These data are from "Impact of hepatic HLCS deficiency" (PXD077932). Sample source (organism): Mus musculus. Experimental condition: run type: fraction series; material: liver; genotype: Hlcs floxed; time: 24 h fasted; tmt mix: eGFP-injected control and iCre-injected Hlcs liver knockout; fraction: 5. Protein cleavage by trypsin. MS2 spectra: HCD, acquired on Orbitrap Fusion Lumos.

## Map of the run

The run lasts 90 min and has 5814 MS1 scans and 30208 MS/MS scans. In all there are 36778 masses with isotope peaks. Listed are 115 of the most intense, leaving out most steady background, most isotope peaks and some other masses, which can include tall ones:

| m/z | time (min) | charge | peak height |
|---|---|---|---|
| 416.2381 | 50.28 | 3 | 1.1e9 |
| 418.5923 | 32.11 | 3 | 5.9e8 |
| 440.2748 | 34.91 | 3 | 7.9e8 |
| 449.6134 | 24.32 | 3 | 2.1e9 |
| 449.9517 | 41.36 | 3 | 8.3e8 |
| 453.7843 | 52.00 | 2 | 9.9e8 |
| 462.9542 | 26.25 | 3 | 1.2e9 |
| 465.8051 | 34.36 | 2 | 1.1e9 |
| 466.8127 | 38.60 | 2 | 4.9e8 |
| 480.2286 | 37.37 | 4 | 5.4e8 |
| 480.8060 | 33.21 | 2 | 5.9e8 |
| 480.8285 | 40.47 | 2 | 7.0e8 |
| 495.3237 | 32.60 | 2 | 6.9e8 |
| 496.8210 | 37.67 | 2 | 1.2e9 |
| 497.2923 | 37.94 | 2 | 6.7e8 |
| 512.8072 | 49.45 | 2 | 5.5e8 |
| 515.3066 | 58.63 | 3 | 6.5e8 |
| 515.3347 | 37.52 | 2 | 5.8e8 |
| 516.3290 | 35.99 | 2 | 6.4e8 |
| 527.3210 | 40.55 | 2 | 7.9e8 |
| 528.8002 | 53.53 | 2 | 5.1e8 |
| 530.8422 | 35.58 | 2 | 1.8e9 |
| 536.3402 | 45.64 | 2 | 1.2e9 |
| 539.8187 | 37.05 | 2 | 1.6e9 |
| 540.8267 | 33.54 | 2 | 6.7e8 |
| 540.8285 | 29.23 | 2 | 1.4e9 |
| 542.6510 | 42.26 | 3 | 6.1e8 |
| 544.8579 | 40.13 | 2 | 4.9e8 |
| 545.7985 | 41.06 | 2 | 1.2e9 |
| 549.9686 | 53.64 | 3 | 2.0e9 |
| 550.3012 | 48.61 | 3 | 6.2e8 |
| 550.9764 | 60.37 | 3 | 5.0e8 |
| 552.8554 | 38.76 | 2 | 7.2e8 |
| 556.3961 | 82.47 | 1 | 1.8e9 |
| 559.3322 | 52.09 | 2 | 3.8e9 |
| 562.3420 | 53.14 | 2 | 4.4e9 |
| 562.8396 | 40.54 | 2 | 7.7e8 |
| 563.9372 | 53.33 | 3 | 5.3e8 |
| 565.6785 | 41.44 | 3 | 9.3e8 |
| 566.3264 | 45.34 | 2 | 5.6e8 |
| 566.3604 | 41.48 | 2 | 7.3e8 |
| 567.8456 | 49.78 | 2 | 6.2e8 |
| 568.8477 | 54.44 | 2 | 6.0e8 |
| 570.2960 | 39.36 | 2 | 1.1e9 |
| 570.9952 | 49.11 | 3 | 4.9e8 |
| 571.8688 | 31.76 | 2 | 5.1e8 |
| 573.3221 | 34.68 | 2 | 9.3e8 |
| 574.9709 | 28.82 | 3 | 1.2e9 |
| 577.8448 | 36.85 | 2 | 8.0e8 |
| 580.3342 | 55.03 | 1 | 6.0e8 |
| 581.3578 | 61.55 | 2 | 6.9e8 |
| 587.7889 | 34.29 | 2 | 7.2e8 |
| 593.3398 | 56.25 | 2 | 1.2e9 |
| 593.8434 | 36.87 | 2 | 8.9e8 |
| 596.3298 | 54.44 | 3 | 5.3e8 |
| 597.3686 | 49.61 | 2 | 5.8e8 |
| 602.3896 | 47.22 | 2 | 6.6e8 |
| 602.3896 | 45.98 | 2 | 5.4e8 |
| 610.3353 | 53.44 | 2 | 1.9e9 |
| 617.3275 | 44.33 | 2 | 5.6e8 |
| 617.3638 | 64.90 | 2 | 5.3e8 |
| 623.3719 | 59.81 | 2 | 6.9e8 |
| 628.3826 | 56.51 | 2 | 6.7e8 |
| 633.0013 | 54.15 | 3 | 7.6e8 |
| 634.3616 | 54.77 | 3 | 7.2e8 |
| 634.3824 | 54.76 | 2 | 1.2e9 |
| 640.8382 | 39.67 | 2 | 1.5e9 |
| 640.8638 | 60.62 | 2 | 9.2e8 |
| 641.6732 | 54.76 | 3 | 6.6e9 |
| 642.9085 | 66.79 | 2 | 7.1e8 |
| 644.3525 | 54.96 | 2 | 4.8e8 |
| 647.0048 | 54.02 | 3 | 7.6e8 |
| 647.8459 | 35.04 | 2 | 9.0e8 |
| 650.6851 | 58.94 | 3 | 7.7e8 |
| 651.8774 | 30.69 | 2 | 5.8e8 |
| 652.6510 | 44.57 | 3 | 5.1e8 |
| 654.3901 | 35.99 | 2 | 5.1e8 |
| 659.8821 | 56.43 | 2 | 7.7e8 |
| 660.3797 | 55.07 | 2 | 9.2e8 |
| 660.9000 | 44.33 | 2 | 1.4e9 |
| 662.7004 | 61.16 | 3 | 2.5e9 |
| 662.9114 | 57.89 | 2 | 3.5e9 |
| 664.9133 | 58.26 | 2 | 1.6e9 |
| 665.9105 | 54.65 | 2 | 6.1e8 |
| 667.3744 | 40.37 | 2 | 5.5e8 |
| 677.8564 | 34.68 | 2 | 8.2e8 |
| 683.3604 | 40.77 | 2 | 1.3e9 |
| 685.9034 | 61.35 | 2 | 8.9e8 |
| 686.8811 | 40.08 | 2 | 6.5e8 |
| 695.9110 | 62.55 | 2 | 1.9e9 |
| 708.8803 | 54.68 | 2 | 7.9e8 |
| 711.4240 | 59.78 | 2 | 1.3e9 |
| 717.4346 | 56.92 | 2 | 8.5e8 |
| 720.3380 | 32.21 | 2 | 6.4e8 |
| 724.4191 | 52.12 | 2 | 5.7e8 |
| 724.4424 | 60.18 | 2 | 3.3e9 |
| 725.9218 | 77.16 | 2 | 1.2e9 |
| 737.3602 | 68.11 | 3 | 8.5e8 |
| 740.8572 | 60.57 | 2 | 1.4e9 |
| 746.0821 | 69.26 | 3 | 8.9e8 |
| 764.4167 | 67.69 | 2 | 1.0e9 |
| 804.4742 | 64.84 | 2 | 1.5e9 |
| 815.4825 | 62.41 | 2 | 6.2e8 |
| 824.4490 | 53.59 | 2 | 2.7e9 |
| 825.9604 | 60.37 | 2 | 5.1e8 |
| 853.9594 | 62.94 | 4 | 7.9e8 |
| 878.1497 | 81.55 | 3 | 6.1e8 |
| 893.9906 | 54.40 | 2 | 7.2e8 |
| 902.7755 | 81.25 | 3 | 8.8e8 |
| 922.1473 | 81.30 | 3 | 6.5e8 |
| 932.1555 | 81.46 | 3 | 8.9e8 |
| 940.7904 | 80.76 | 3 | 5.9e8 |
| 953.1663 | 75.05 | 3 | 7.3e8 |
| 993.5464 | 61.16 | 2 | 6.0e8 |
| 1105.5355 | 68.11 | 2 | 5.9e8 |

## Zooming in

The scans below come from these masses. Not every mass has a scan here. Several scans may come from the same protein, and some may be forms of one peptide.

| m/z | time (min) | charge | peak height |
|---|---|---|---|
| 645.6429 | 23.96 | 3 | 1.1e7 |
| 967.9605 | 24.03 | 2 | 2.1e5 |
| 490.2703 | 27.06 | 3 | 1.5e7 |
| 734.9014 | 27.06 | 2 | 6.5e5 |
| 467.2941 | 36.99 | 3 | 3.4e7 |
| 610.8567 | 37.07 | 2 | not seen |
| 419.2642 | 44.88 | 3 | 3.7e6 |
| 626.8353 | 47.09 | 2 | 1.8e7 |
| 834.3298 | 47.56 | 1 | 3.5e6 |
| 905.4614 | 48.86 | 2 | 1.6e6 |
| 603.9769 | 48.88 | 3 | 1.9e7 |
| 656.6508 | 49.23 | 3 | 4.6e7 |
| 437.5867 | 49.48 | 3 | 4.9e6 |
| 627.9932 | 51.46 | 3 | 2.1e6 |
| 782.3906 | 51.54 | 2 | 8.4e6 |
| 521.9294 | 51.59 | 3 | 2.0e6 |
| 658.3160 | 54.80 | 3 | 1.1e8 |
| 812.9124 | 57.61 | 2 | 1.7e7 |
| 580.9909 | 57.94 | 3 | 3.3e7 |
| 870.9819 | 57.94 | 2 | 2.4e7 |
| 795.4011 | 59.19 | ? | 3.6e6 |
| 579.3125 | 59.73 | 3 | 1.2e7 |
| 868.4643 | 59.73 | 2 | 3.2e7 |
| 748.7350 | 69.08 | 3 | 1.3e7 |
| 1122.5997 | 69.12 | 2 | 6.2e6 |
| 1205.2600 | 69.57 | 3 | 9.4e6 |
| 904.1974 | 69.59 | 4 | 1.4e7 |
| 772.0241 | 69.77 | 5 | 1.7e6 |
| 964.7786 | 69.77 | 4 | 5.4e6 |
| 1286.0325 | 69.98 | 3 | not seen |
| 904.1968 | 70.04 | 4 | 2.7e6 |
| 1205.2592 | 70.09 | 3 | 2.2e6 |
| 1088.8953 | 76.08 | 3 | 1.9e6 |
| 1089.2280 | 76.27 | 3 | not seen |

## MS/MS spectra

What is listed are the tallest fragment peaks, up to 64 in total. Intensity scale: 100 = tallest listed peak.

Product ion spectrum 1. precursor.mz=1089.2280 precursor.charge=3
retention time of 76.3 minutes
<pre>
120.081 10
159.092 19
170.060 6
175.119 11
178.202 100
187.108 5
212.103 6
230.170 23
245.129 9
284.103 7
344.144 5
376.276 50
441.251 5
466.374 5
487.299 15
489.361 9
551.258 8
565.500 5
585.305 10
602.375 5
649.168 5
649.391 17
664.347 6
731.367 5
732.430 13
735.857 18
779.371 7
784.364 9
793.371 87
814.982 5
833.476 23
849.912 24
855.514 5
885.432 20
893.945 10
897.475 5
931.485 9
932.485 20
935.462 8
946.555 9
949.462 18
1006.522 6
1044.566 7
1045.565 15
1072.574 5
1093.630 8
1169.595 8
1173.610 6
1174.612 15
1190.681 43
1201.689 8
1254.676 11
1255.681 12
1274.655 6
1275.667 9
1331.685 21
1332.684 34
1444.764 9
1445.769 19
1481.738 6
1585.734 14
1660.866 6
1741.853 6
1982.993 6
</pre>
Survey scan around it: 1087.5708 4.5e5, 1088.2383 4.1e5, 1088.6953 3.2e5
Candidates:
  [TMT6plex]-GREPEEIEWDDLAQLPFLTM[Oxidation]C[Carbamidomethyl]IK[TMT6plex] as its M+1 isotope - secure
Peak annotations:
793.371 b11++
376.276 y1
1190.681 y8-CH4SO
849.912 b12++
833.476 y5-CH4SO
230.170 cleaved tag
885.432 b13++
159.092 imm(W)
949.462 b14++
735.857 b10++
649.391 y3
1585.734 b11
732.430 y4-CH4SO
1255.681 y8 iso1
1254.676 y8
585.305 b8++
120.081 imm(F)
489.361 y2
946.555 y6-CH4SO
784.364 b11-H2O++
1169.595 b8
1093.630 y7-CH4SO
897.475 y5
344.144 int(DDL)

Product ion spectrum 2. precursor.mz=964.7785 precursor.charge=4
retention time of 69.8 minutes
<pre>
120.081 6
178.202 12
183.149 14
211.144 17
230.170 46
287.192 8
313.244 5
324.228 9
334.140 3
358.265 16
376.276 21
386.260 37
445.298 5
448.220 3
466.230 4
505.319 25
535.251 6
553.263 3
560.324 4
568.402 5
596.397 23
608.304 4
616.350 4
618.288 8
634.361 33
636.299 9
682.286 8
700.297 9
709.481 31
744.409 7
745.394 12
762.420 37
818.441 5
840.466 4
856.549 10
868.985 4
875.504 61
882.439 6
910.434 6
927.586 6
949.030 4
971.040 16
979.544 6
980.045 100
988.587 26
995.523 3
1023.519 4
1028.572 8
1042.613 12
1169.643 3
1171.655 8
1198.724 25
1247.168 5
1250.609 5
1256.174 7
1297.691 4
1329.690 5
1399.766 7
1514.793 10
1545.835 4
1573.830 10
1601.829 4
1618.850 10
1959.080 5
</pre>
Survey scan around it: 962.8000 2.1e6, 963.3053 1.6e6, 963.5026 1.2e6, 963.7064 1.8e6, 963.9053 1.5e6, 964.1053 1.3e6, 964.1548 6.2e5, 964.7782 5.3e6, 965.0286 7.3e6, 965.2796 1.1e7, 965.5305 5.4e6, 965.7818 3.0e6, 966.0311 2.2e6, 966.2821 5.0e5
Candidates:
  [TMT6plex]-GVPIIFADELDDSK[TMT6plex]PPPSSSM[Oxidation]PLILQEEK[TMT6plex] - secure
Peak annotations:
980.045 b14++
875.504 y5
230.170 cleaved tag
386.260 b2
762.420 y4
634.361 y3
709.481 b5
988.587 y6
1198.724 y8
505.319 y2
596.397 b4
376.276 y1
211.144 int(PI)
971.040 b14-H2O++
358.265 a2
183.149 int(PI-CO)
1042.613 b8
745.394 y4-NH3
1573.830 a13
856.549 b6
1514.793 b12
324.228 int(PII)
1028.572 b15++
287.192 b1
1171.655 b9
1399.766 b11
744.409 y4-H2O
1256.174 b20++
120.081 imm(F)
927.586 b7
445.298 int(SK[TMT6plex])
568.402 a4
1329.690 b21++
1247.168 b20-H2O++
1959.080 b14
616.350 y3-H2O
466.230 int(PPPSS)
560.324 int(DSK[TMT6plex])
1601.829 b13
334.140 int(FAD)
553.263 int(PPPSSS)

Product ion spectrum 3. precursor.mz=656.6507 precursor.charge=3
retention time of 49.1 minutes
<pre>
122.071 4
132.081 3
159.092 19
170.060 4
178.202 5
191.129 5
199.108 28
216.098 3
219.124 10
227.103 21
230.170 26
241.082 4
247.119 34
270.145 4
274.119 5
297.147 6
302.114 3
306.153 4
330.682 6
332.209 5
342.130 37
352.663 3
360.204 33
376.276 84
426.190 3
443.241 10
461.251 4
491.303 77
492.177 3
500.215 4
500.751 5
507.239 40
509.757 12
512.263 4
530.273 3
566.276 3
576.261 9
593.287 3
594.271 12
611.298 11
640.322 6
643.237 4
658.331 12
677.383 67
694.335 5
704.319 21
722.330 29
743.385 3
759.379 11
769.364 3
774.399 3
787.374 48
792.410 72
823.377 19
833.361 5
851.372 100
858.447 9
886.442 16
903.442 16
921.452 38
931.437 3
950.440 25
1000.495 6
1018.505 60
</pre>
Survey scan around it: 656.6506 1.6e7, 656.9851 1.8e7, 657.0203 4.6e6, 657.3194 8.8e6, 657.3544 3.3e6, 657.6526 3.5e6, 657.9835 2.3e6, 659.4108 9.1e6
Candidates:
  [TMT6plex]-LENTMEAVENSM[Oxidation]AQR - uncertain
Peak annotations:
851.372 y7
1018.505 b7
787.374 y7-CH4SO
722.330 y6
230.170 cleaved tag
950.440 y8
704.319 y6-H2O
886.442 y8-CH4SO
658.331 y6-CH4SO
1000.495 b7-H2O
833.361 y7-H2O
426.190 y7++
352.663 y6-H2O++

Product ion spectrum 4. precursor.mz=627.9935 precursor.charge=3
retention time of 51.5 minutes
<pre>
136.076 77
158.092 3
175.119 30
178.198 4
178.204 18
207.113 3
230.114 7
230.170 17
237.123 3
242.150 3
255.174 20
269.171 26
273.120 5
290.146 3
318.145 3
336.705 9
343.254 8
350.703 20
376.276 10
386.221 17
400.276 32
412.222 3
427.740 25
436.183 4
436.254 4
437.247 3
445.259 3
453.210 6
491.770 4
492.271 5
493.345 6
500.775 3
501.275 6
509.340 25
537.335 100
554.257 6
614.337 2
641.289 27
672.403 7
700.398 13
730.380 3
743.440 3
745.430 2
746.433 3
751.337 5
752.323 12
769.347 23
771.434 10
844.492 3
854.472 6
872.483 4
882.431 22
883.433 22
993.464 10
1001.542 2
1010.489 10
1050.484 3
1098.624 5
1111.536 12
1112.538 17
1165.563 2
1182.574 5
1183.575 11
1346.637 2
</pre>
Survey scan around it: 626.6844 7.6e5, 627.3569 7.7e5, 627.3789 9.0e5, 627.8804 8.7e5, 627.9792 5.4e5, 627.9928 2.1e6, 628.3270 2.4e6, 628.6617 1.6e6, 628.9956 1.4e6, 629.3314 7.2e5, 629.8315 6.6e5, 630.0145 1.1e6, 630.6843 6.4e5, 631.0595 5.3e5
Candidates:
  [TMT6plex]-LGHYATQLQSTYDR - secure
Peak annotations:
537.335 b3
136.076 imm(Y)
400.276 b2
175.119 y1
641.289 y5
269.171 b3++
427.740 b6-H2O++
509.340 a3
769.347 y6
883.433 y7 iso1
882.431 y7
350.703 b4++
386.221 b5++
230.170 cleaved tag
700.398 b4
752.323 y6-NH3
1111.536 y9
771.434 b5
993.464 y8-NH3
1010.489 y8
343.254 b1
672.403 a4
230.114 int(TQ)
854.472 b6-H2O
554.257 y4
453.210 y3
751.337 y6-H2O
1182.574 y10
273.120 y2-NH3
492.271 b7-H2O++ iso1
872.483 b6
436.183 y3-NH3
491.770 b7-H2O++
158.092 y1-NH3
500.775 b7++
242.150 int(QL)
290.146 y2
743.440 a5
844.492 a6

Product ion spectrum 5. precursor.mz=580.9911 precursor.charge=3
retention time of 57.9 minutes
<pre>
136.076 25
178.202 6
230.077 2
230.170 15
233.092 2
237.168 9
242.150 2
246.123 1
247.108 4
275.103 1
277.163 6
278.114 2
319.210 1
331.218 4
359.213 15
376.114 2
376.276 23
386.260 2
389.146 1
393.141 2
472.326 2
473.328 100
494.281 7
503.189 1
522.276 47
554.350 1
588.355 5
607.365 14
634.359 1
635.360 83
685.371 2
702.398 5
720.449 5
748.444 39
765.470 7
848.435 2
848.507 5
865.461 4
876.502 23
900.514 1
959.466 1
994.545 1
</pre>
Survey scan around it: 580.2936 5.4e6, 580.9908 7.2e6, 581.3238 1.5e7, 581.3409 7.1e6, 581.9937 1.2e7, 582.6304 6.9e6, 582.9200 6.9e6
Candidates:
  [TMT6plex]-EYLLQYNDPK[TMT6plex] - secure
Peak annotations:
473.328 y2
635.360 b3
522.276 b2
748.444 b4
136.076 imm(Y)
376.276 y1
876.502 b5
359.213 b1
230.170 cleaved tag
607.365 a3
237.168 y2++
494.281 a2
588.355 y3
848.507 a5
720.449 a4
702.398 y4
865.461 y5
331.218 a1
685.371 y4-NH3
278.114 int(YN)
393.141 int(YND)
242.150 int(LQ)
230.077 int(ND)
848.435 y5-NH3

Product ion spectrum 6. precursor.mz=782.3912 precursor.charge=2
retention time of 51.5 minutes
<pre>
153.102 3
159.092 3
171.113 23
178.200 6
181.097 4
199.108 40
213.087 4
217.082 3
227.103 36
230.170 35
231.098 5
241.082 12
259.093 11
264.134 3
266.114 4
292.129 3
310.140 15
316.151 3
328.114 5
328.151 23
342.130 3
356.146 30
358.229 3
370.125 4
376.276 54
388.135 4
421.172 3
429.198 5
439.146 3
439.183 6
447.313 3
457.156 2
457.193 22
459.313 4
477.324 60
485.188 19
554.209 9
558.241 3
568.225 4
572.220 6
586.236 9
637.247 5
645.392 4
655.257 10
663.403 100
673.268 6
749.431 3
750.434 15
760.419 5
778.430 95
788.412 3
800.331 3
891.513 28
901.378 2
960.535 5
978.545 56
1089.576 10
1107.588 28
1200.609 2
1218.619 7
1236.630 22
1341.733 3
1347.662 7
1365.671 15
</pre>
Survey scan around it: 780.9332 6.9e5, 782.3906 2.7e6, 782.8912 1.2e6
Candidates:
  TPEEESIDWTK[TMT6plex] - secure
Peak annotations:
663.403 y3
778.430 y4
477.324 y2
978.545 y6
376.276 y1
199.108 b2
227.103 int(PE)
230.170 cleaved tag
356.146 int(PEE)
891.513 y5
1107.588 y7
171.113 a2
328.151 b3
457.193 b4
1236.630 y8
485.188 int(PEEE)
1365.671 y9
310.140 b3-H2O
241.082 int(EE-H2O)
259.093 int(EE)
1089.576 y7-H2O
655.257 b6-H2O
586.236 b5
1218.619 y8-H2O
1347.662 y9-H2O
439.183 b4-H2O
572.220 int(PEEES)
673.268 b6
960.535 y6-H2O
429.198 a4
231.098 int(EE-CO)
760.419 y4-H2O
388.135 int(EEE)
181.097 b2-H2O
370.125 int(EEE-H2O)
459.313 y2-H2O
568.225 b5-H2O
645.392 y3-H2O
316.151 int(SID)
558.241 a5
159.092 imm(W)
217.082 int(ES)
901.378 b8

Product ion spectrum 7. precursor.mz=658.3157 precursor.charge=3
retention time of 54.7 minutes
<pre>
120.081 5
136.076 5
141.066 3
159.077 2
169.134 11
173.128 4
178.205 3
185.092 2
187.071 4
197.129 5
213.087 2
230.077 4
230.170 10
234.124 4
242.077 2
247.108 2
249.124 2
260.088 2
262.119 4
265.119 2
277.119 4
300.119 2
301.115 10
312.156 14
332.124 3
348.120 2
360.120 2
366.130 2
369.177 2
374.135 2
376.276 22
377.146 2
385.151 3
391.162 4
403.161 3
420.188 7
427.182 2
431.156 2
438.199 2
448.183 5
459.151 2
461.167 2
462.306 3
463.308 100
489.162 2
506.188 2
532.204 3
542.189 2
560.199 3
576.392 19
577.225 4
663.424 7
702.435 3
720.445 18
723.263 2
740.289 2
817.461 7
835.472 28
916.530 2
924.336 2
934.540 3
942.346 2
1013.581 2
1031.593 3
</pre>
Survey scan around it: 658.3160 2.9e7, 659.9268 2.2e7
Candidates:
  ADNFEYSDPVDGSISK[TMT6plex] - secure
Peak annotations:
463.308 y2
835.472 y6
376.276 y1
576.392 y3
720.445 y5
312.156 int(DPV)
169.134 int(PV-CO)
230.170 cleaved tag
301.115 b3
817.461 y6-H2O
420.188 a4
663.424 y4
136.076 imm(Y)
120.081 imm(F)
448.183 b4
197.129 int(PV)
577.225 b5
277.119 int(FE)
234.124 int(NF-CO)
391.162 int(NFE)
230.077 int(DN)
262.119 int(NF)
187.071 b2
560.199 b5-NH3
1031.593 y8
934.540 y7
702.435 y5-H2O
942.346 b8
377.146 int(DNF)
1013.581 y8-H2O
249.124 int(FE-CO)
242.077 int(DGS-H2O)
260.088 int(DGS)
740.289 b6
159.077 a2
369.177 int(PVDG)
366.130 int(YSD)
916.530 y7-H2O
185.092 int(DP-CO)
723.263 b6-NH3
506.188 int(DNFE)
431.156 b4-NH3
213.087 int(DP)
348.120 int(YSD-H2O)
427.182 int(DPVD)
924.336 b8-H2O
300.119 int(SDP)

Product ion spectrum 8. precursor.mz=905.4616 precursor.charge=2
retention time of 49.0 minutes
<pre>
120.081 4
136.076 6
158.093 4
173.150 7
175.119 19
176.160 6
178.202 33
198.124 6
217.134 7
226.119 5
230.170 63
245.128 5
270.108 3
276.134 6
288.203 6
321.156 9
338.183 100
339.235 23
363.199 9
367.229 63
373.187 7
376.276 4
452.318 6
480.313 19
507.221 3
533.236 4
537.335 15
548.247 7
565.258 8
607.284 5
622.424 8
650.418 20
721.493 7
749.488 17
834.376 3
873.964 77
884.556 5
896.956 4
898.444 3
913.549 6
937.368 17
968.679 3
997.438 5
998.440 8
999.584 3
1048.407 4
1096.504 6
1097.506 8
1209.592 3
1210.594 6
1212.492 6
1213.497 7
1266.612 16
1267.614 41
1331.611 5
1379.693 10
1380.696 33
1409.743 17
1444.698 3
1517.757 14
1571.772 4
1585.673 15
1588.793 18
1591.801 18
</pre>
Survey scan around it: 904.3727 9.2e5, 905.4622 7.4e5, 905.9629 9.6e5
Candidates:
  [TMT6plex]-HIGLVYSGM[Oxidation]GPDYR - secure
Peak annotations:
338.183 y2
367.229 b1
230.170 cleaved tag
339.235 a1
650.418 b4
480.313 b2
175.119 y1
749.488 b5
1266.612 y12-CH4SO
537.335 b3
1379.693 y13-CH4SO
321.156 y2-NH3
622.424 a4
721.493 a5
452.318 a2
136.076 imm(Y)
1096.504 y10-CH4SO
997.438 y9-CH4SO
607.284 y5
158.093 y1-NH3
896.956 prec-NH3++
533.236 y4-NH3
1209.592 y11-CH4SO
270.108 int(GPD)
999.584 b7
834.376 y8-CH4SO

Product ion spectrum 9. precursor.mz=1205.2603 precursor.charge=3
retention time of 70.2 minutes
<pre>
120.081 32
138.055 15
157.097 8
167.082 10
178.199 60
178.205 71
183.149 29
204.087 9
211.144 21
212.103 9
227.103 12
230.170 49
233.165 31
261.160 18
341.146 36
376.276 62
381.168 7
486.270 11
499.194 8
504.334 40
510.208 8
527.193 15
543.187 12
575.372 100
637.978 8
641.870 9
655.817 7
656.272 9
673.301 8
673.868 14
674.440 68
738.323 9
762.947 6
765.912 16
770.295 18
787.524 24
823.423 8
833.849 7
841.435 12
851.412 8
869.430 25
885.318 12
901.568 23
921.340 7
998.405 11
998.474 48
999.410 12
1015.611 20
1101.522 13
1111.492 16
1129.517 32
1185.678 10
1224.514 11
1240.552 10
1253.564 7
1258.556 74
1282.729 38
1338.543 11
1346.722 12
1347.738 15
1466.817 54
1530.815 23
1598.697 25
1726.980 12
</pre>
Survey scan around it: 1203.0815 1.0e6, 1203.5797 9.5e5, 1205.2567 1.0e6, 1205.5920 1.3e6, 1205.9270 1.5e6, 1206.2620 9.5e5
Candidates:
  FILDGWHEMEPENPLFQPSPSM[Oxidation]NNLVAQK[TMT6plex] - secure
Peak annotations:
575.372 y3
1258.556 b10
674.440 y4
376.276 y1
1466.817 y12-CH4SO
230.170 cleaved tag
998.474 b8
504.334 y2
1282.729 y10-CH4SO
341.146 int(PEN)
1129.517 b9
120.081 imm(F)
233.165 a2
183.149 int(PL-CO)
1598.697 b13
869.430 b7
787.524 y5
1530.815 y12
901.568 y6
211.144 int(PL)
1015.611 y7
261.160 b2
765.912 y12++
527.193 int(HEME)
673.868 y10++
1101.522 a9
227.103 int(EP)
1346.722 y10
841.435 a7
486.270 int(PLFQ)
1185.678 y9-CH4SO
1240.552 b10-H2O
641.870 y10-CH4SO++
212.103 int(NP)
673.301 int(PSM[Oxidation]NNL)
851.412 b7-H2O
510.208 int(GWHE)
381.168 int(GWH)

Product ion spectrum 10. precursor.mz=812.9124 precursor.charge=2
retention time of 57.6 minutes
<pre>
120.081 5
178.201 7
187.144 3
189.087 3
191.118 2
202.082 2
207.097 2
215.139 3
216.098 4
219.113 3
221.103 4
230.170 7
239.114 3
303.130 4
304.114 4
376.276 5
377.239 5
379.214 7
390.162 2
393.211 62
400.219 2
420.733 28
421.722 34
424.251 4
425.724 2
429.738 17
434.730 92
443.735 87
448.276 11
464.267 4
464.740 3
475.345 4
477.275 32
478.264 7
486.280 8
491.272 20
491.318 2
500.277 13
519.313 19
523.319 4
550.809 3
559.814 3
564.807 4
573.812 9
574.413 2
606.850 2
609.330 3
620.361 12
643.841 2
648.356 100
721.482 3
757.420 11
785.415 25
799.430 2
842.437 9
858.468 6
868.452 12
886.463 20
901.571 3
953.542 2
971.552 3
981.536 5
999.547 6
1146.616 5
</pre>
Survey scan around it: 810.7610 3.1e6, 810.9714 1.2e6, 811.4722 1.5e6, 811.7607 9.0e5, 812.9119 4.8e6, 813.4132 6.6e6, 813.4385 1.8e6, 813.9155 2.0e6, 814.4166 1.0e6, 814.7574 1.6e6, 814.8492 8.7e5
Candidates:
  [TMT6plex]-FAAEHTIFASNTS - secure
Peak annotations:
648.356 b4
434.730 b6-H2O++
443.735 b6++
785.415 b5
491.272 b7-H2O++
886.463 b6
519.313 b3
500.277 b7++
868.452 b6-H2O
620.361 a4
448.276 b2
757.420 a5
573.812 b8++
230.170 cleaved tag
999.547 b7
858.468 a6
377.239 b1
120.081 imm(F)
981.536 b7-H2O
1146.616 b8
303.130 y3-H2O
216.098 int(NT)
221.103 int(HT-H2O)
304.114 y3-NH3
564.807 b8-H2O++
971.552 a7
609.330 b9++
189.087 y2-H2O
219.113 int(FA)
239.114 int(HT)
187.144 int(TI-CO)
215.139 int(TI)
202.082 int(SN)
491.318 a3
191.118 int(FA-CO)
207.097 y2
390.162 y4-H2O
643.841 b10-H2O++

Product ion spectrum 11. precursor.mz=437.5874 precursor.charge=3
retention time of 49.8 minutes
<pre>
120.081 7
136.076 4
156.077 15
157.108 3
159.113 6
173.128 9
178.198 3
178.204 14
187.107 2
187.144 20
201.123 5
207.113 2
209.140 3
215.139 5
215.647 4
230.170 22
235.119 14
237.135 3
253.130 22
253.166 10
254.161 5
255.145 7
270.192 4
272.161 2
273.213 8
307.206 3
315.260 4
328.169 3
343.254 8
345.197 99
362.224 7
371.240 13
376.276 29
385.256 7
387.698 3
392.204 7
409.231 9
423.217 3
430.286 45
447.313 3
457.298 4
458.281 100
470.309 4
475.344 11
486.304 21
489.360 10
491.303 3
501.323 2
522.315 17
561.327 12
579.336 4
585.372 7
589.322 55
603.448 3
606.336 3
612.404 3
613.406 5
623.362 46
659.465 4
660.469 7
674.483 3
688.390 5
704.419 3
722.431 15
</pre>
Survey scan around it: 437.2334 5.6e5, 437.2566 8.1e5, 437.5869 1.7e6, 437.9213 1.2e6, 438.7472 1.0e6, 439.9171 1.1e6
Candidates:
  [TMT6plex]-DIMVTIRPH - secure
Peak annotations:
458.281 b2
345.197 b1
589.322 b3
623.362 y5
430.286 a2
253.130 y2
230.170 cleaved tag
187.144 int(TI-CO)
522.315 y4
156.077 y1
722.431 y6
235.119 y2-H2O
371.240 int(TIR)
561.327 a3
173.128 int(VT-CO)
409.231 y3
392.204 y3-NH3
201.123 int(VT)
688.390 b4
254.161 int(RP)
215.139 int(TI)
470.309 int(VTIR)
270.192 int(IR)
704.419 y6-H2O
606.336 y5-NH3

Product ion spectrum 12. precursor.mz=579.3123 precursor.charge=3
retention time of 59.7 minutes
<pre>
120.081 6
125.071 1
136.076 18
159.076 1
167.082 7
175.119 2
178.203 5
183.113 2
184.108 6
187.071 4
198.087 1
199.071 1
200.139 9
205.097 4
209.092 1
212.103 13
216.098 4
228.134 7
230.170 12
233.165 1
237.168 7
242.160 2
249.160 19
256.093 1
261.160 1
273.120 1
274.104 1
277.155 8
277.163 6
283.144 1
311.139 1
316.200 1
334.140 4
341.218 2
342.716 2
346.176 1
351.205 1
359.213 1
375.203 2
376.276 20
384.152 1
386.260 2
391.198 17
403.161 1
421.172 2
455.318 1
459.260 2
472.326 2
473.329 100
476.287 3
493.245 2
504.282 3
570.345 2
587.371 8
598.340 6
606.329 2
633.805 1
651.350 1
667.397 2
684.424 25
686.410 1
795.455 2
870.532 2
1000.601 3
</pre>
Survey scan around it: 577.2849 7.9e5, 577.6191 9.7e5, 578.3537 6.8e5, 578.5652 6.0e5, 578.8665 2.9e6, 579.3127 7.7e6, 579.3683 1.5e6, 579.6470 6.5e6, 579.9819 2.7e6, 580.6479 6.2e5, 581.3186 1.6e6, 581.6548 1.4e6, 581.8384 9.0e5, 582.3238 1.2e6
Candidates:
  YLNIFGESQPNPK[TMT6plex] - secure
Peak annotations:
473.329 y2
684.424 y4
376.276 y1
249.160 a2
136.076 imm(Y)
391.198 b3
212.103 int(PN)
230.170 cleaved tag
200.139 int(LN-CO)
277.155 b2
587.371 y3
237.168 y2++
228.134 int(LN)
120.081 imm(F)
184.108 int(PN-CO)
334.140 int(FGE)
205.097 int(FG)
216.098 int(SQ)
187.071 int(GE)
476.287 a4
504.282 b4
375.203 int(NIF)
570.345 y3-NH3
795.455 y5-NH3
341.218 int(LNI)
421.172 int(FGES)
667.397 y4-NH3
342.716 y4++
274.104 int(GES)
198.087 int(SQ-H2O)
256.093 int(GES-H2O)
455.318 y2-H2O
159.076 int(GE-CO)
233.165 int(IF-CO)
261.160 int(IF)
651.350 b5

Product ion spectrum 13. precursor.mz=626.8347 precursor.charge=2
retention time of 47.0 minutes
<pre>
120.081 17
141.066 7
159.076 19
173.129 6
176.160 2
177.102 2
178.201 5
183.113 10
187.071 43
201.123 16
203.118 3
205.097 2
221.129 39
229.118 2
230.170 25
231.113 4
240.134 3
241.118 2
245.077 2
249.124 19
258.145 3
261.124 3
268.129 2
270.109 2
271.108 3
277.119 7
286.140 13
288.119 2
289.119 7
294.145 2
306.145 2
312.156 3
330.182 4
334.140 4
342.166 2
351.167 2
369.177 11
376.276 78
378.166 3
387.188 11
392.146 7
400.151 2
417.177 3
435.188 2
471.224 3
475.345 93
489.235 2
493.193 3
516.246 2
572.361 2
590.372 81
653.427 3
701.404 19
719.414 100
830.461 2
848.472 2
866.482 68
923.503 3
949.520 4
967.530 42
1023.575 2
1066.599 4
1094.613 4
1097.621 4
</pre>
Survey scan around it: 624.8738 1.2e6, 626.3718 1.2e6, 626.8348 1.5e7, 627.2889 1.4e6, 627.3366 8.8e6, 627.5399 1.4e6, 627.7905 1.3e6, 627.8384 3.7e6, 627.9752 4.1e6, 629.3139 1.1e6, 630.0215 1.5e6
Candidates:
  GEVTFEDVK[TMT6plex] - secure
Peak annotations:
719.414 y4
475.345 y2
590.372 y3
376.276 y1
866.482 y5
187.071 b2
967.530 y6
221.129 int(TF-CO)
230.170 cleaved tag
249.124 int(TF)
701.404 y4-H2O
159.076 a2
120.081 imm(F)
201.123 int(VT)
286.140 b3
369.177 b4-H2O
387.188 b4
183.113 int(VT-H2O)
277.119 int(FE)
392.146 int(FED)
173.129 int(VT-CO)
949.520 y6-H2O
231.113 int(TF-H2O)
1066.599 y7
493.193 int(TFED)
258.145 a3
378.166 int(TFE)
848.472 y5-H2O
268.129 b3-H2O
229.118 int(EV)
572.361 y3-H2O
245.077 int(ED)
516.246 b5-H2O

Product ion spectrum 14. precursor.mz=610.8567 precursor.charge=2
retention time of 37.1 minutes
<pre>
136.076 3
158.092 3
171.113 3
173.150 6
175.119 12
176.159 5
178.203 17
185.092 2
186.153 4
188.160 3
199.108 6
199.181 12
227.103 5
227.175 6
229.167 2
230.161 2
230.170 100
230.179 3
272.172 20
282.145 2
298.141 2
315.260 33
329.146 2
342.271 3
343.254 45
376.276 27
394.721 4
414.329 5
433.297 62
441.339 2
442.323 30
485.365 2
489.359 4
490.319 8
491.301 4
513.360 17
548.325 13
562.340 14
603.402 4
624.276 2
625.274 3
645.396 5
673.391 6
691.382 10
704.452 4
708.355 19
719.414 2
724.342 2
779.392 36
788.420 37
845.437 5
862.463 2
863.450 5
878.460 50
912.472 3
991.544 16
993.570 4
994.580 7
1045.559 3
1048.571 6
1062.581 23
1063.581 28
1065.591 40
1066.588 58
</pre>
Candidates:
  [TMT6plex]-IVAC[Carbamidomethyl]DGK[TMT6plex] - secure
Peak annotations:
230.170 cleaved tag
433.297 y2
878.460 y6
343.254 b1
788.420 b5
779.392 y5
315.260 a1
442.323 b2
376.276 y1
708.355 y4
513.360 b3
548.325 y3
673.391 b4
414.329 a2
645.396 a4
845.437 b6
171.113 int(VA)
485.365 a3

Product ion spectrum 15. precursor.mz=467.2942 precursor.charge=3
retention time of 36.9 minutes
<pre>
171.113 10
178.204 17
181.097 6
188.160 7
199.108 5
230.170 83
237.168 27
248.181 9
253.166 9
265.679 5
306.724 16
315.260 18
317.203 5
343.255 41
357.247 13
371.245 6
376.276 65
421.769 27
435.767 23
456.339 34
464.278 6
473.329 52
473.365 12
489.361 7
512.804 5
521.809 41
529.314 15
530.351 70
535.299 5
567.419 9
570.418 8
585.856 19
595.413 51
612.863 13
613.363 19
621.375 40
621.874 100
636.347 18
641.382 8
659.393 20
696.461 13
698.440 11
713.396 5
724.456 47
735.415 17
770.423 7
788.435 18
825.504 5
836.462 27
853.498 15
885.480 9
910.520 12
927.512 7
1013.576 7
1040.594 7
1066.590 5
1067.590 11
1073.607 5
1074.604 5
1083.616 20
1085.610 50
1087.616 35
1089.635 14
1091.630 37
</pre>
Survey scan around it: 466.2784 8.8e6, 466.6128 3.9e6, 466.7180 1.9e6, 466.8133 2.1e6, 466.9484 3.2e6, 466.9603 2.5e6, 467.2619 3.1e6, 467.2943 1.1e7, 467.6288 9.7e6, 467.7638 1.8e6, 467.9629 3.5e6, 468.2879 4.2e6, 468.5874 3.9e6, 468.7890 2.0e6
Candidates:
  [TMT6plex]-ILREEGPK[TMT6plex] - secure
Peak annotations:
230.170 cleaved tag
530.351 y3
376.276 y1
473.329 y2
595.413 b3-NH3
724.456 b4-NH3
343.255 b1
456.339 b2
237.168 y2++
435.767 b5++
659.393 y4
788.435 y5
315.260 a1
306.724 b3++
529.314 y7++
853.498 b5-NH3
910.520 b6-NH3
641.382 y4-H2O
770.423 y5-H2O
1040.594 y7-NH3
927.512 y6-NH3
464.278 b6++
371.245 b4++
512.804 b7++
265.679 y3++

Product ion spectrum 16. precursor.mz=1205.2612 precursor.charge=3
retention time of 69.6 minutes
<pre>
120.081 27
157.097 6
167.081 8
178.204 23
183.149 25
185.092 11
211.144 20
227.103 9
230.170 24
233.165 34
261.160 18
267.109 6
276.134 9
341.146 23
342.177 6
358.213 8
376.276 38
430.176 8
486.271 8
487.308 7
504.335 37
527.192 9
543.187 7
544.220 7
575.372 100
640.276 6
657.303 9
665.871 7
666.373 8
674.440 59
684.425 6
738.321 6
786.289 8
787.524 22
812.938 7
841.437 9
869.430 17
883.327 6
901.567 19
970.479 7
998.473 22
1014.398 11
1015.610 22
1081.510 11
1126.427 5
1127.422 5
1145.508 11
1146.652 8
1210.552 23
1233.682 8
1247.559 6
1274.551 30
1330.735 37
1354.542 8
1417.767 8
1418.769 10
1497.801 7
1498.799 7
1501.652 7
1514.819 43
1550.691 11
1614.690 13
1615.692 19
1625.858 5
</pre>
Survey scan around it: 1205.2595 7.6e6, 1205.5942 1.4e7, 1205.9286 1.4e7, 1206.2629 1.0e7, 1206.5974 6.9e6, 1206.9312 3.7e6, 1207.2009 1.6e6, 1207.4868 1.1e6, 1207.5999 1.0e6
Same precursor as scan 9. A modification may sit on another residue here, which would move the fragments between the two sites. Shared peaks include that scan's b8, y1, y2, y3, y4, y5, y6 and y7.
Candidates:
  FILDGWHEM[Oxidation]EPENPLFQPSPSMNNLVAQK[TMT6plex] - secure
Peak annotations:
575.372 y3
674.440 y4
1514.819 y12
376.276 y1
504.335 y2
1330.735 y10
233.165 a2
1274.551 b10
120.081 imm(F)
183.149 int(PL-CO)
230.170 cleaved tag
341.146 int(PEN)
1210.552 b10-CH4SO
998.473 b8
1015.610 y7
787.524 y5
211.144 int(PL)
1615.692 b13 iso1
901.567 y6
261.160 b2
869.430 b7
1614.690 b13
1081.510 b9-CH4SO
1550.691 b13-CH4SO
185.092 int(PS)
1145.508 b9
1418.769 y11 iso1
276.134 int(FQ)
227.103 int(EP)
657.303 int(PSMNNL)
841.437 a7
358.213 int(PLF)
1146.652 y8
666.373 y10++ iso1
167.081 int(PS-H2O)
486.271 int(PLFQ)
1417.767 y11
1233.682 y9
430.176 int(PSMN)
665.871 y10++
544.220 int(PSMNN)
1498.799 y12-NH3 iso1
543.187 int(HEM[Oxidation]E)
812.938 y13-H2O++
1497.801 y12-NH3
970.479 a8
487.308 y2-NH3
157.097 int(PS-CO)
267.109 int(HE)
342.177 int(NNL)
1625.858 y13-NH3

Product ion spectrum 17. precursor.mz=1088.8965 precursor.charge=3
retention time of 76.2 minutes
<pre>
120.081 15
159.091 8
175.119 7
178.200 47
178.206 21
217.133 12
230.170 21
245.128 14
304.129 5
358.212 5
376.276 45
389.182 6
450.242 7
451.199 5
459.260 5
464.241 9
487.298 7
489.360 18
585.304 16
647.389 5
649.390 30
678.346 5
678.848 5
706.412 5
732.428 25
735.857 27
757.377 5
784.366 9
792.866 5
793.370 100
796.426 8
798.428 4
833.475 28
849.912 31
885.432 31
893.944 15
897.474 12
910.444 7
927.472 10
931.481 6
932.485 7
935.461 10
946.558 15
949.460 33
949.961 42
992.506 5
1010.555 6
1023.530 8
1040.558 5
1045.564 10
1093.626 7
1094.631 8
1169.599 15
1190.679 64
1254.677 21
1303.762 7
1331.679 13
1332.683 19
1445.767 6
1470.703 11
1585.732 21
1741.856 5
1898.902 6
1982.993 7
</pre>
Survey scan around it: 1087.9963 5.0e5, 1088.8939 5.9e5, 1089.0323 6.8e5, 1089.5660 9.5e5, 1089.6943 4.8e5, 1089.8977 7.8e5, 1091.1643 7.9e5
Candidates:
  [TMT6plex]-GREPEEIEWDDLAQLPFLTM[Oxidation]C[Carbamidomethyl]IK[TMT6plex] - secure
Peak annotations:
793.370 b11++
1190.679 y8-CH4SO
376.276 y1
949.961 b14++ iso1
949.460 b14++
885.432 b13++
849.912 b12++
649.390 y3
833.475 y5-CH4SO
735.857 b10++
732.428 y4-CH4SO
1585.732 b11
1254.677 y8
230.170 cleaved tag
489.360 y2
585.304 b8++
946.558 y6-CH4SO
120.081 imm(F)
1169.599 b8
245.128 int(PF)
217.133 int(PF-CO)
897.474 y5
1470.703 b10
927.472 b6
784.366 b11-H2O++
464.241 b6++
1094.631 y7-CH4SO iso1
1023.530 b7-NH3
159.091 imm(W)
796.426 y4
1093.626 y7-CH4SO
910.444 b6-NH3
1303.762 y9-CH4SO
1010.555 y6
678.848 b9++ iso1
678.346 b9++
1040.558 b7
358.212 int(LPF)
459.260 int(PFLT)
798.428 b5

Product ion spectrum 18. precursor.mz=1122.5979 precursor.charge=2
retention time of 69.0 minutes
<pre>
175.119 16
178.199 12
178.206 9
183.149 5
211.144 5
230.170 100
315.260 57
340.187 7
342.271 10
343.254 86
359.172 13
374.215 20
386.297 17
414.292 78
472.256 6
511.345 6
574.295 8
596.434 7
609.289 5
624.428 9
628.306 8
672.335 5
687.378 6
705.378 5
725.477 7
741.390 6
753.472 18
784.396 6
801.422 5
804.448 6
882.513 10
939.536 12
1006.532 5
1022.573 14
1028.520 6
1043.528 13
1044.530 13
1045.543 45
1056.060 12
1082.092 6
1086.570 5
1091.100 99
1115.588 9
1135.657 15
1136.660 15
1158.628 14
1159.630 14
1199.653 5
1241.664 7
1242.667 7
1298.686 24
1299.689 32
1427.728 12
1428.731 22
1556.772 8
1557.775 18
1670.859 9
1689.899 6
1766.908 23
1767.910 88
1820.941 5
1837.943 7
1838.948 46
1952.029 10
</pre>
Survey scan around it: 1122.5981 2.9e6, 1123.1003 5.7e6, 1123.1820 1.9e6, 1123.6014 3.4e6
Candidates:
  [TMT6plex]-IAPLEEGM[Oxidation]LPFNLAEAQR - secure
Peak annotations:
230.170 cleaved tag
343.254 b1
414.292 b2
315.260 a1
1045.543 y9
1299.689 y12-CH4SO iso1
1298.686 y12-CH4SO
1766.908 y16-CH4SO
374.215 y3
753.472 b5
386.297 a2
175.119 y1
1136.660 b9-CH4SO iso1
1135.657 b9-CH4SO
1159.630 y10 iso1
1022.573 b8-CH4SO
1158.628 y10
359.172 int(PFN)
1427.728 y13-CH4SO
939.536 b7
882.513 b6
624.428 b4
1556.772 y14-CH4SO
574.295 y5
1242.667 y11-CH4SO iso1
1837.943 y17-CH4SO
725.477 a5
340.187 int(PLE)
596.434 a4
1241.664 y11-CH4SO
511.345 b3
472.256 int(LPFN)
1028.520 y9-NH3
687.378 y6
784.396 y7-NH3
1199.653 b9
1086.570 b8
801.422 y7
672.335 int(PFNLAE)

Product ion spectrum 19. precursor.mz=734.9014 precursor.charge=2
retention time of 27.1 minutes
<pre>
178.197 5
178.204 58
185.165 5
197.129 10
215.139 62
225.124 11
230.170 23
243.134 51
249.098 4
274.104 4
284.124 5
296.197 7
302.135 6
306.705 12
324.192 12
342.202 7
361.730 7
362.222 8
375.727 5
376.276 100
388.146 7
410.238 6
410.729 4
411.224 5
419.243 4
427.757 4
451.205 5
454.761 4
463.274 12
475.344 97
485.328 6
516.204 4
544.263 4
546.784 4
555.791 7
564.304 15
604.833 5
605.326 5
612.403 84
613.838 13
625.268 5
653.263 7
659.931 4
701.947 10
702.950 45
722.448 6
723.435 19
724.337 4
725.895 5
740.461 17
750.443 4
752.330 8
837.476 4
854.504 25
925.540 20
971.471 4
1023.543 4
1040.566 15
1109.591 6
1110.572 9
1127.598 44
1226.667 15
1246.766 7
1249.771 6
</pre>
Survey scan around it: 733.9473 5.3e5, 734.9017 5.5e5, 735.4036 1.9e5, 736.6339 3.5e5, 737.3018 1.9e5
Candidates:
  ELVSDANQHVK[TMT6plex] - secure
Peak annotations:
376.276 y1
475.344 y2
612.403 y3
215.139 a2
243.134 b2
1127.598 y8
854.504 y5
230.170 cleaved tag
925.540 y6
723.435 y4-NH3
740.461 y4
1040.566 y7
1226.667 y9
564.304 y8++
613.838 y9++
324.192 b3-H2O
463.274 y6++
225.124 b2-H2O
1110.572 y8-NH3
555.791 y8-NH3++
388.146 int(SDAN)
342.202 b3
302.135 int(VSD)
1109.591 y8-H2O
722.448 y4-H2O
284.124 int(VSD-H2O)
725.895 prec-H2O++
411.224 b4-H2O
604.833 y9-H2O++
451.205 int(ANQH)
605.326 y9-NH3++
274.104 int(SDA)
1023.543 y7-NH3
427.757 y5++
419.243 y5-NH3++
837.476 y5-NH3
544.263 b5
454.761 y6-NH3++

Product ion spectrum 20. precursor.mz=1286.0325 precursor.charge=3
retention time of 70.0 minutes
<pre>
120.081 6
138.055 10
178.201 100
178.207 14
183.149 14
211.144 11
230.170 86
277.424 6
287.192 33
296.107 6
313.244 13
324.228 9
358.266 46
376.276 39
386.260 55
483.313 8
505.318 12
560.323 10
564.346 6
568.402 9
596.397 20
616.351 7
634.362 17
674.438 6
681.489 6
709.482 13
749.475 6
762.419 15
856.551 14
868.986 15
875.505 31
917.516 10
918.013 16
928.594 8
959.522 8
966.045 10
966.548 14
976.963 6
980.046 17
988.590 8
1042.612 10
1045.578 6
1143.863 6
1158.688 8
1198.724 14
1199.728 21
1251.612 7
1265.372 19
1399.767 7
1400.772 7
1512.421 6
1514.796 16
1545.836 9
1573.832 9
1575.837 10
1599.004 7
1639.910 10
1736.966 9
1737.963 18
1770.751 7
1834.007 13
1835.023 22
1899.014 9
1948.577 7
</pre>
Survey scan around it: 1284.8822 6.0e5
Same neutral mass as scan 2, in a different charge state and at about the same time. The peaks in common include scan 2's b14++, y1, y2, y3, y4, y5, y6 and y8.
Candidates:
  [TMT6plex]-GVPIIFADELDDSK[TMT6plex]PPPSSSM[Oxidation]PLILQEEK[TMT6plex] - secure
Peak annotations:
230.170 cleaved tag
386.260 b2
358.266 a2
376.276 y1
287.192 b1
875.505 y5
1835.023 y15-CH4SO iso1
596.397 b4
980.046 b14++
634.362 y3
1514.796 b12
762.419 y4
856.551 b6
1198.724 y8
709.482 b5
1834.007 y15-CH4SO
505.318 y2
1042.612 b8
1639.910 y13-CH4SO
560.323 int(DSK[TMT6plex])
324.228 int(PII)
568.402 a4
1736.966 y14-CH4SO
483.313 b3
988.590 y6
1400.772 b11 iso1
616.351 y3-H2O
1399.767 b11
120.081 imm(F)
681.489 a5

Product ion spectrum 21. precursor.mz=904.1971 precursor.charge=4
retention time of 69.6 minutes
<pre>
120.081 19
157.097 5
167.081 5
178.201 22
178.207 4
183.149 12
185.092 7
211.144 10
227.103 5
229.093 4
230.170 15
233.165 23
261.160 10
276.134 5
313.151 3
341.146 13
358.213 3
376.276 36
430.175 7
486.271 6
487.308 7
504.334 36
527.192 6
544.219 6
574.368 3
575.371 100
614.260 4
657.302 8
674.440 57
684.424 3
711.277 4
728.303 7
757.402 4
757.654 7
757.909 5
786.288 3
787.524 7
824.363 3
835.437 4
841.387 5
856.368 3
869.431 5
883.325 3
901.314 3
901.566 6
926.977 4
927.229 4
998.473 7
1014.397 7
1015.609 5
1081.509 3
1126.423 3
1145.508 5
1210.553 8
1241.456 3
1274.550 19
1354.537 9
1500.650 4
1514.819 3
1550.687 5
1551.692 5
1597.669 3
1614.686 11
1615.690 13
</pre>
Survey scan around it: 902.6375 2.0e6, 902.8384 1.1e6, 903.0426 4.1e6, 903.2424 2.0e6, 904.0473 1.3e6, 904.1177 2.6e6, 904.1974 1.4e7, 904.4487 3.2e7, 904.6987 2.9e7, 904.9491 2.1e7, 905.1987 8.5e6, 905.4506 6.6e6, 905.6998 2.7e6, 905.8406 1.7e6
Same neutral mass as scan 9, in a different charge state. A modification may sit on another residue here, which would move the fragments between the two sites. Recurring here: scan 9's b8, y1, y2, y3, y4, y5, y6 and y7.
Candidates:
  FILDGWHEM[Oxidation]EPENPLFQPSPSMNNLVAQK[TMT6plex] - secure
Peak annotations:
575.371 y3
674.440 y4
376.276 y1
504.334 y2
233.165 a2
1274.550 b10
120.081 imm(F)
230.170 cleaved tag
341.146 int(PEN)
1615.690 b13 iso1
183.149 int(PL-CO)
1614.686 b13
261.160 b2
211.144 int(PL)
1210.553 b10-CH4SO
657.302 int(PSMNNL)
185.092 int(PS)
787.524 y5
430.175 int(PSMN)
998.473 b8
487.308 y2-NH3
544.219 int(PSMNN)
901.566 y6
486.271 int(PLFQ)
1145.508 b9
869.431 b7
1015.609 y7
167.081 int(PS-H2O)
1551.692 b13-CH4SO iso1
157.097 int(PS-CO)
1550.687 b13-CH4SO
227.103 int(EP)
757.909 y12++
276.134 int(FQ)
614.260 int(PSPSMN)
1500.650 b12
229.093 int(NN)
1514.819 y12
313.151 int(QPS)
358.213 int(PLF)
1081.509 b9-CH4SO
1597.669 b13-NH3
856.368 b14++

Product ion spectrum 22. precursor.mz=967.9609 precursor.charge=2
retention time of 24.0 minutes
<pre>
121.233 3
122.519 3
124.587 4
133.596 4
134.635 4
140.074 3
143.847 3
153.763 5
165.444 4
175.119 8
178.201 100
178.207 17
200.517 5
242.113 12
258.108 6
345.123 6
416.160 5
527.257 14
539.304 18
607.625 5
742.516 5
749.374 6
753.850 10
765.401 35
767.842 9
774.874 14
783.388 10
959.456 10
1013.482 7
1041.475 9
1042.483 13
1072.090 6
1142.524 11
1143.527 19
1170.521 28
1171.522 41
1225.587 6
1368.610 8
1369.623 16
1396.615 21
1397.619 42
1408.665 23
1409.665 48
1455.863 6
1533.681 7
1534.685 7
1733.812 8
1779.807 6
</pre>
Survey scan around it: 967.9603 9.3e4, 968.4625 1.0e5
Candidates:
  [Acetyl]-AQERPSC[Carbamidomethyl]AVEPEHVQR - probable
Peak annotations:
765.401 y6
1170.521 b10
1408.665 y12
1396.615 b12
539.304 y4
527.257 b4
242.113 b2
1142.524 a10
1041.475 b9
175.119 y1
1534.685 b13 iso1
1533.681 b13
1013.482 a9
345.123 int(PSC[Carbamidomethyl])
416.160 int(PSC[Carbamidomethyl]A)

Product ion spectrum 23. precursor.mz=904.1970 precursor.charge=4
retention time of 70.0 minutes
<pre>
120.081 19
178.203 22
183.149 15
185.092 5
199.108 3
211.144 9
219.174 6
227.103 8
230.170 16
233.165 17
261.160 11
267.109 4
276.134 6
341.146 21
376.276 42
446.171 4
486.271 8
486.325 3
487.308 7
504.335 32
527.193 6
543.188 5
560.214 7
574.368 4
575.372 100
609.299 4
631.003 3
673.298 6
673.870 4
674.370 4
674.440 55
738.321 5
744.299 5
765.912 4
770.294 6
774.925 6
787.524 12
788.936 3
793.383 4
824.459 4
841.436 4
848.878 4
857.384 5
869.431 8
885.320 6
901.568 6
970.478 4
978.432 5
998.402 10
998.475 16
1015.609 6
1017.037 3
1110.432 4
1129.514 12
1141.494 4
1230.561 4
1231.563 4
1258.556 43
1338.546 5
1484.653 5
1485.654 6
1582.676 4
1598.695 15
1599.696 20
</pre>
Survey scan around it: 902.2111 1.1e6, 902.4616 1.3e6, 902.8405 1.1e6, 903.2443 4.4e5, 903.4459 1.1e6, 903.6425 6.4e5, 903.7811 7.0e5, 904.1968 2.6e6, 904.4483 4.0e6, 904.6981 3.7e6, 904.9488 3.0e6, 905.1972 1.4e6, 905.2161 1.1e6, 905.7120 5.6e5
Same neutral mass as scan 9, in a different charge state and at about the same time. Recurring here: that scan's y2, y3, y4, y5, y6, y7, y10++ and y12++.
Candidates:
  FILDGWHEMEPENPLFQPSPSM[Oxidation]NNLVAQK[TMT6plex] - probable
Peak annotations:
575.372 y3
674.440 y4
1258.556 b10
376.276 y1
504.335 y2
341.146 int(PEN)
1599.696 b13 iso1
120.081 imm(F)
233.165 a2
230.170 cleaved tag
998.475 b8
1598.695 b13
183.149 int(PL-CO)
1129.514 b9
787.524 y5
261.160 b2
211.144 int(PL)
486.271 int(PLFQ)
869.431 b7
227.103 int(EP)
560.214 int(PSM[Oxidation]NN)
487.308 y2-NH3
1015.609 y7
276.134 int(FQ)
673.298 int(PSM[Oxidation]NNL)
1485.654 b12 iso1
901.568 y6
527.193 int(HEME)
1484.653 b12
185.092 int(PS)
674.370 y10++ iso1
1231.563 a10 iso1
841.436 a7
267.109 int(HE)
765.912 y12++
1230.561 a10
446.171 int(PSM[Oxidation]N)
673.870 y10++
970.478 a8
486.325 y2-H2O
199.108 int(EP-CO)

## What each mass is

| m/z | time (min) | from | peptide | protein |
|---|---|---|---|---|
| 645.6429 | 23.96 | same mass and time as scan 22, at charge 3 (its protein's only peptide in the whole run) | [Acetyl]-AQERPSC[Carbamidomethyl]AVEPEHVQR | Cda (rests on one peptide) |
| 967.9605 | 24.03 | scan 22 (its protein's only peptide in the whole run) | [Acetyl]-AQERPSC[Carbamidomethyl]AVEPEHVQR | Cda (rests on one peptide) |
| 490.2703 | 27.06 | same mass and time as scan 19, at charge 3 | ELVSDANQHVK[TMT6plex] | Ppp2r1a |
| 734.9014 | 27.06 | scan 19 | ELVSDANQHVK[TMT6plex] | Ppp2r1a |
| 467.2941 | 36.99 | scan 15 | [TMT6plex]-ILREEGPK[TMT6plex] | Slc25a13 |
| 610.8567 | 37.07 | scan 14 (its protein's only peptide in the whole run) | [TMT6plex]-IVAC[Carbamidomethyl]DGK[TMT6plex] | Gtf2a2 (rests on one peptide) |
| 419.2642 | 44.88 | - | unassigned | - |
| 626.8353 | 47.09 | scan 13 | GEVTFEDVK[TMT6plex] | Slc25a13 |
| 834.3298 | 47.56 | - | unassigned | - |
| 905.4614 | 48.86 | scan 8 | [TMT6plex]-HIGLVYSGM[Oxidation]GPDYR | Psma2 |
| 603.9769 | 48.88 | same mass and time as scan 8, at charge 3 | [TMT6plex]-HIGLVYSGM[Oxidation]GPDYR | Psma2 |
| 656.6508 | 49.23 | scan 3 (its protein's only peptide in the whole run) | [TMT6plex]-LENTMEAVENSM[Oxidation]AQR (uncertain) | Gdpd3, if the peptide is right (rests on one peptide) |
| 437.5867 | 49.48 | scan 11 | [TMT6plex]-DIMVTIRPH | Slc25a13 |
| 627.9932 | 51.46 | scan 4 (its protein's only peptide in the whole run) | [TMT6plex]-LGHYATQLQSTYDR | Stat5b (rests on one peptide) |
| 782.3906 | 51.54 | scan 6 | TPEEESIDWTK[TMT6plex] | Lman2 |
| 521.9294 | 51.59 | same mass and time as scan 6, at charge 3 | TPEEESIDWTK[TMT6plex] | Lman2 |
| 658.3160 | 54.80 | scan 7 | ADNFEYSDPVDGSISK[TMT6plex] | Pgm1 |
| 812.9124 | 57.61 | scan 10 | [TMT6plex]-FAAEHTIFASNTS | Hadh |
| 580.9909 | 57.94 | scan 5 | [TMT6plex]-EYLLQYNDPK[TMT6plex] | Ndufb4 |
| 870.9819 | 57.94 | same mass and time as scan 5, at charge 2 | [TMT6plex]-EYLLQYNDPK[TMT6plex] | Ndufb4 |
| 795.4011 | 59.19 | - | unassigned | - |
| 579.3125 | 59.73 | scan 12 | YLNIFGESQPNPK[TMT6plex] | Slc25a13 |
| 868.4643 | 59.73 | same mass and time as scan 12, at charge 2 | YLNIFGESQPNPK[TMT6plex] | Slc25a13 |
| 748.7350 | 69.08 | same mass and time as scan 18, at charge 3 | [TMT6plex]-IAPLEEGM[Oxidation]LPFNLAEAQR | Slc25a13 |
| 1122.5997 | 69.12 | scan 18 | [TMT6plex]-IAPLEEGM[Oxidation]LPFNLAEAQR | Slc25a13 |
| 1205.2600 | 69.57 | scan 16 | FILDGWHEM[Oxidation]EPENPLFQPSPSMNNLVAQK[TMT6plex] | Hadh |
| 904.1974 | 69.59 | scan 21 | FILDGWHEM[Oxidation]EPENPLFQPSPSMNNLVAQK[TMT6plex] | Hadh |
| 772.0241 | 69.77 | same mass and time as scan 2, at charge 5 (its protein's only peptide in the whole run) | [TMT6plex]-GVPIIFADELDDSK[TMT6plex]PPPSSSM[Oxidation]PLILQEEK[TMT6plex] | Dag1 (rests on one peptide) |
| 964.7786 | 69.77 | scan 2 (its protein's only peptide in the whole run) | [TMT6plex]-GVPIIFADELDDSK[TMT6plex]PPPSSSM[Oxidation]PLILQEEK[TMT6plex] | Dag1 (rests on one peptide) |
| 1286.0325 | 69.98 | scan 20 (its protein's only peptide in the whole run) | [TMT6plex]-GVPIIFADELDDSK[TMT6plex]PPPSSSM[Oxidation]PLILQEEK[TMT6plex] | Dag1 (rests on one peptide) |
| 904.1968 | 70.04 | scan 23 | FILDGWHEMEPENPLFQPSPSM[Oxidation]NNLVAQK[TMT6plex] | Hadh |
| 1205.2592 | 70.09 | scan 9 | FILDGWHEMEPENPLFQPSPSM[Oxidation]NNLVAQK[TMT6plex] | Hadh |
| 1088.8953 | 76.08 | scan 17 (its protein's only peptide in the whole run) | [TMT6plex]-GREPEEIEWDDLAQLPFLTM[Oxidation]C[Carbamidomethyl]IK[TMT6plex] | Cyp4f14 (rests on one peptide) |
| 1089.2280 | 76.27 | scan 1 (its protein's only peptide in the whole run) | [TMT6plex]-GREPEEIEWDDLAQLPFLTM[Oxidation]C[Carbamidomethyl]IK[TMT6plex] as its M+1 isotope | Cyp4f14 (rests on one peptide) |

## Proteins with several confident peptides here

- Scans 9, 10, 16, 21 and 23: 2 peptides of Hydroxyacyl-coenzyme A dehydrogenase, mitochondrial (Hadh, Q61425). These scans cover residues 137-149 and 272-300 of its 314 residues.
- Scans 11, 12, 13, 15 and 18: 5 peptides of Electrogenic aspartate/glutamate antiporter SLC25A13, mitochondrial (Slc25a13, Q9QXX4). These scans cover residues 44-56, 105-113, 185-193, 293-310 and 570-577 of its 676 residues.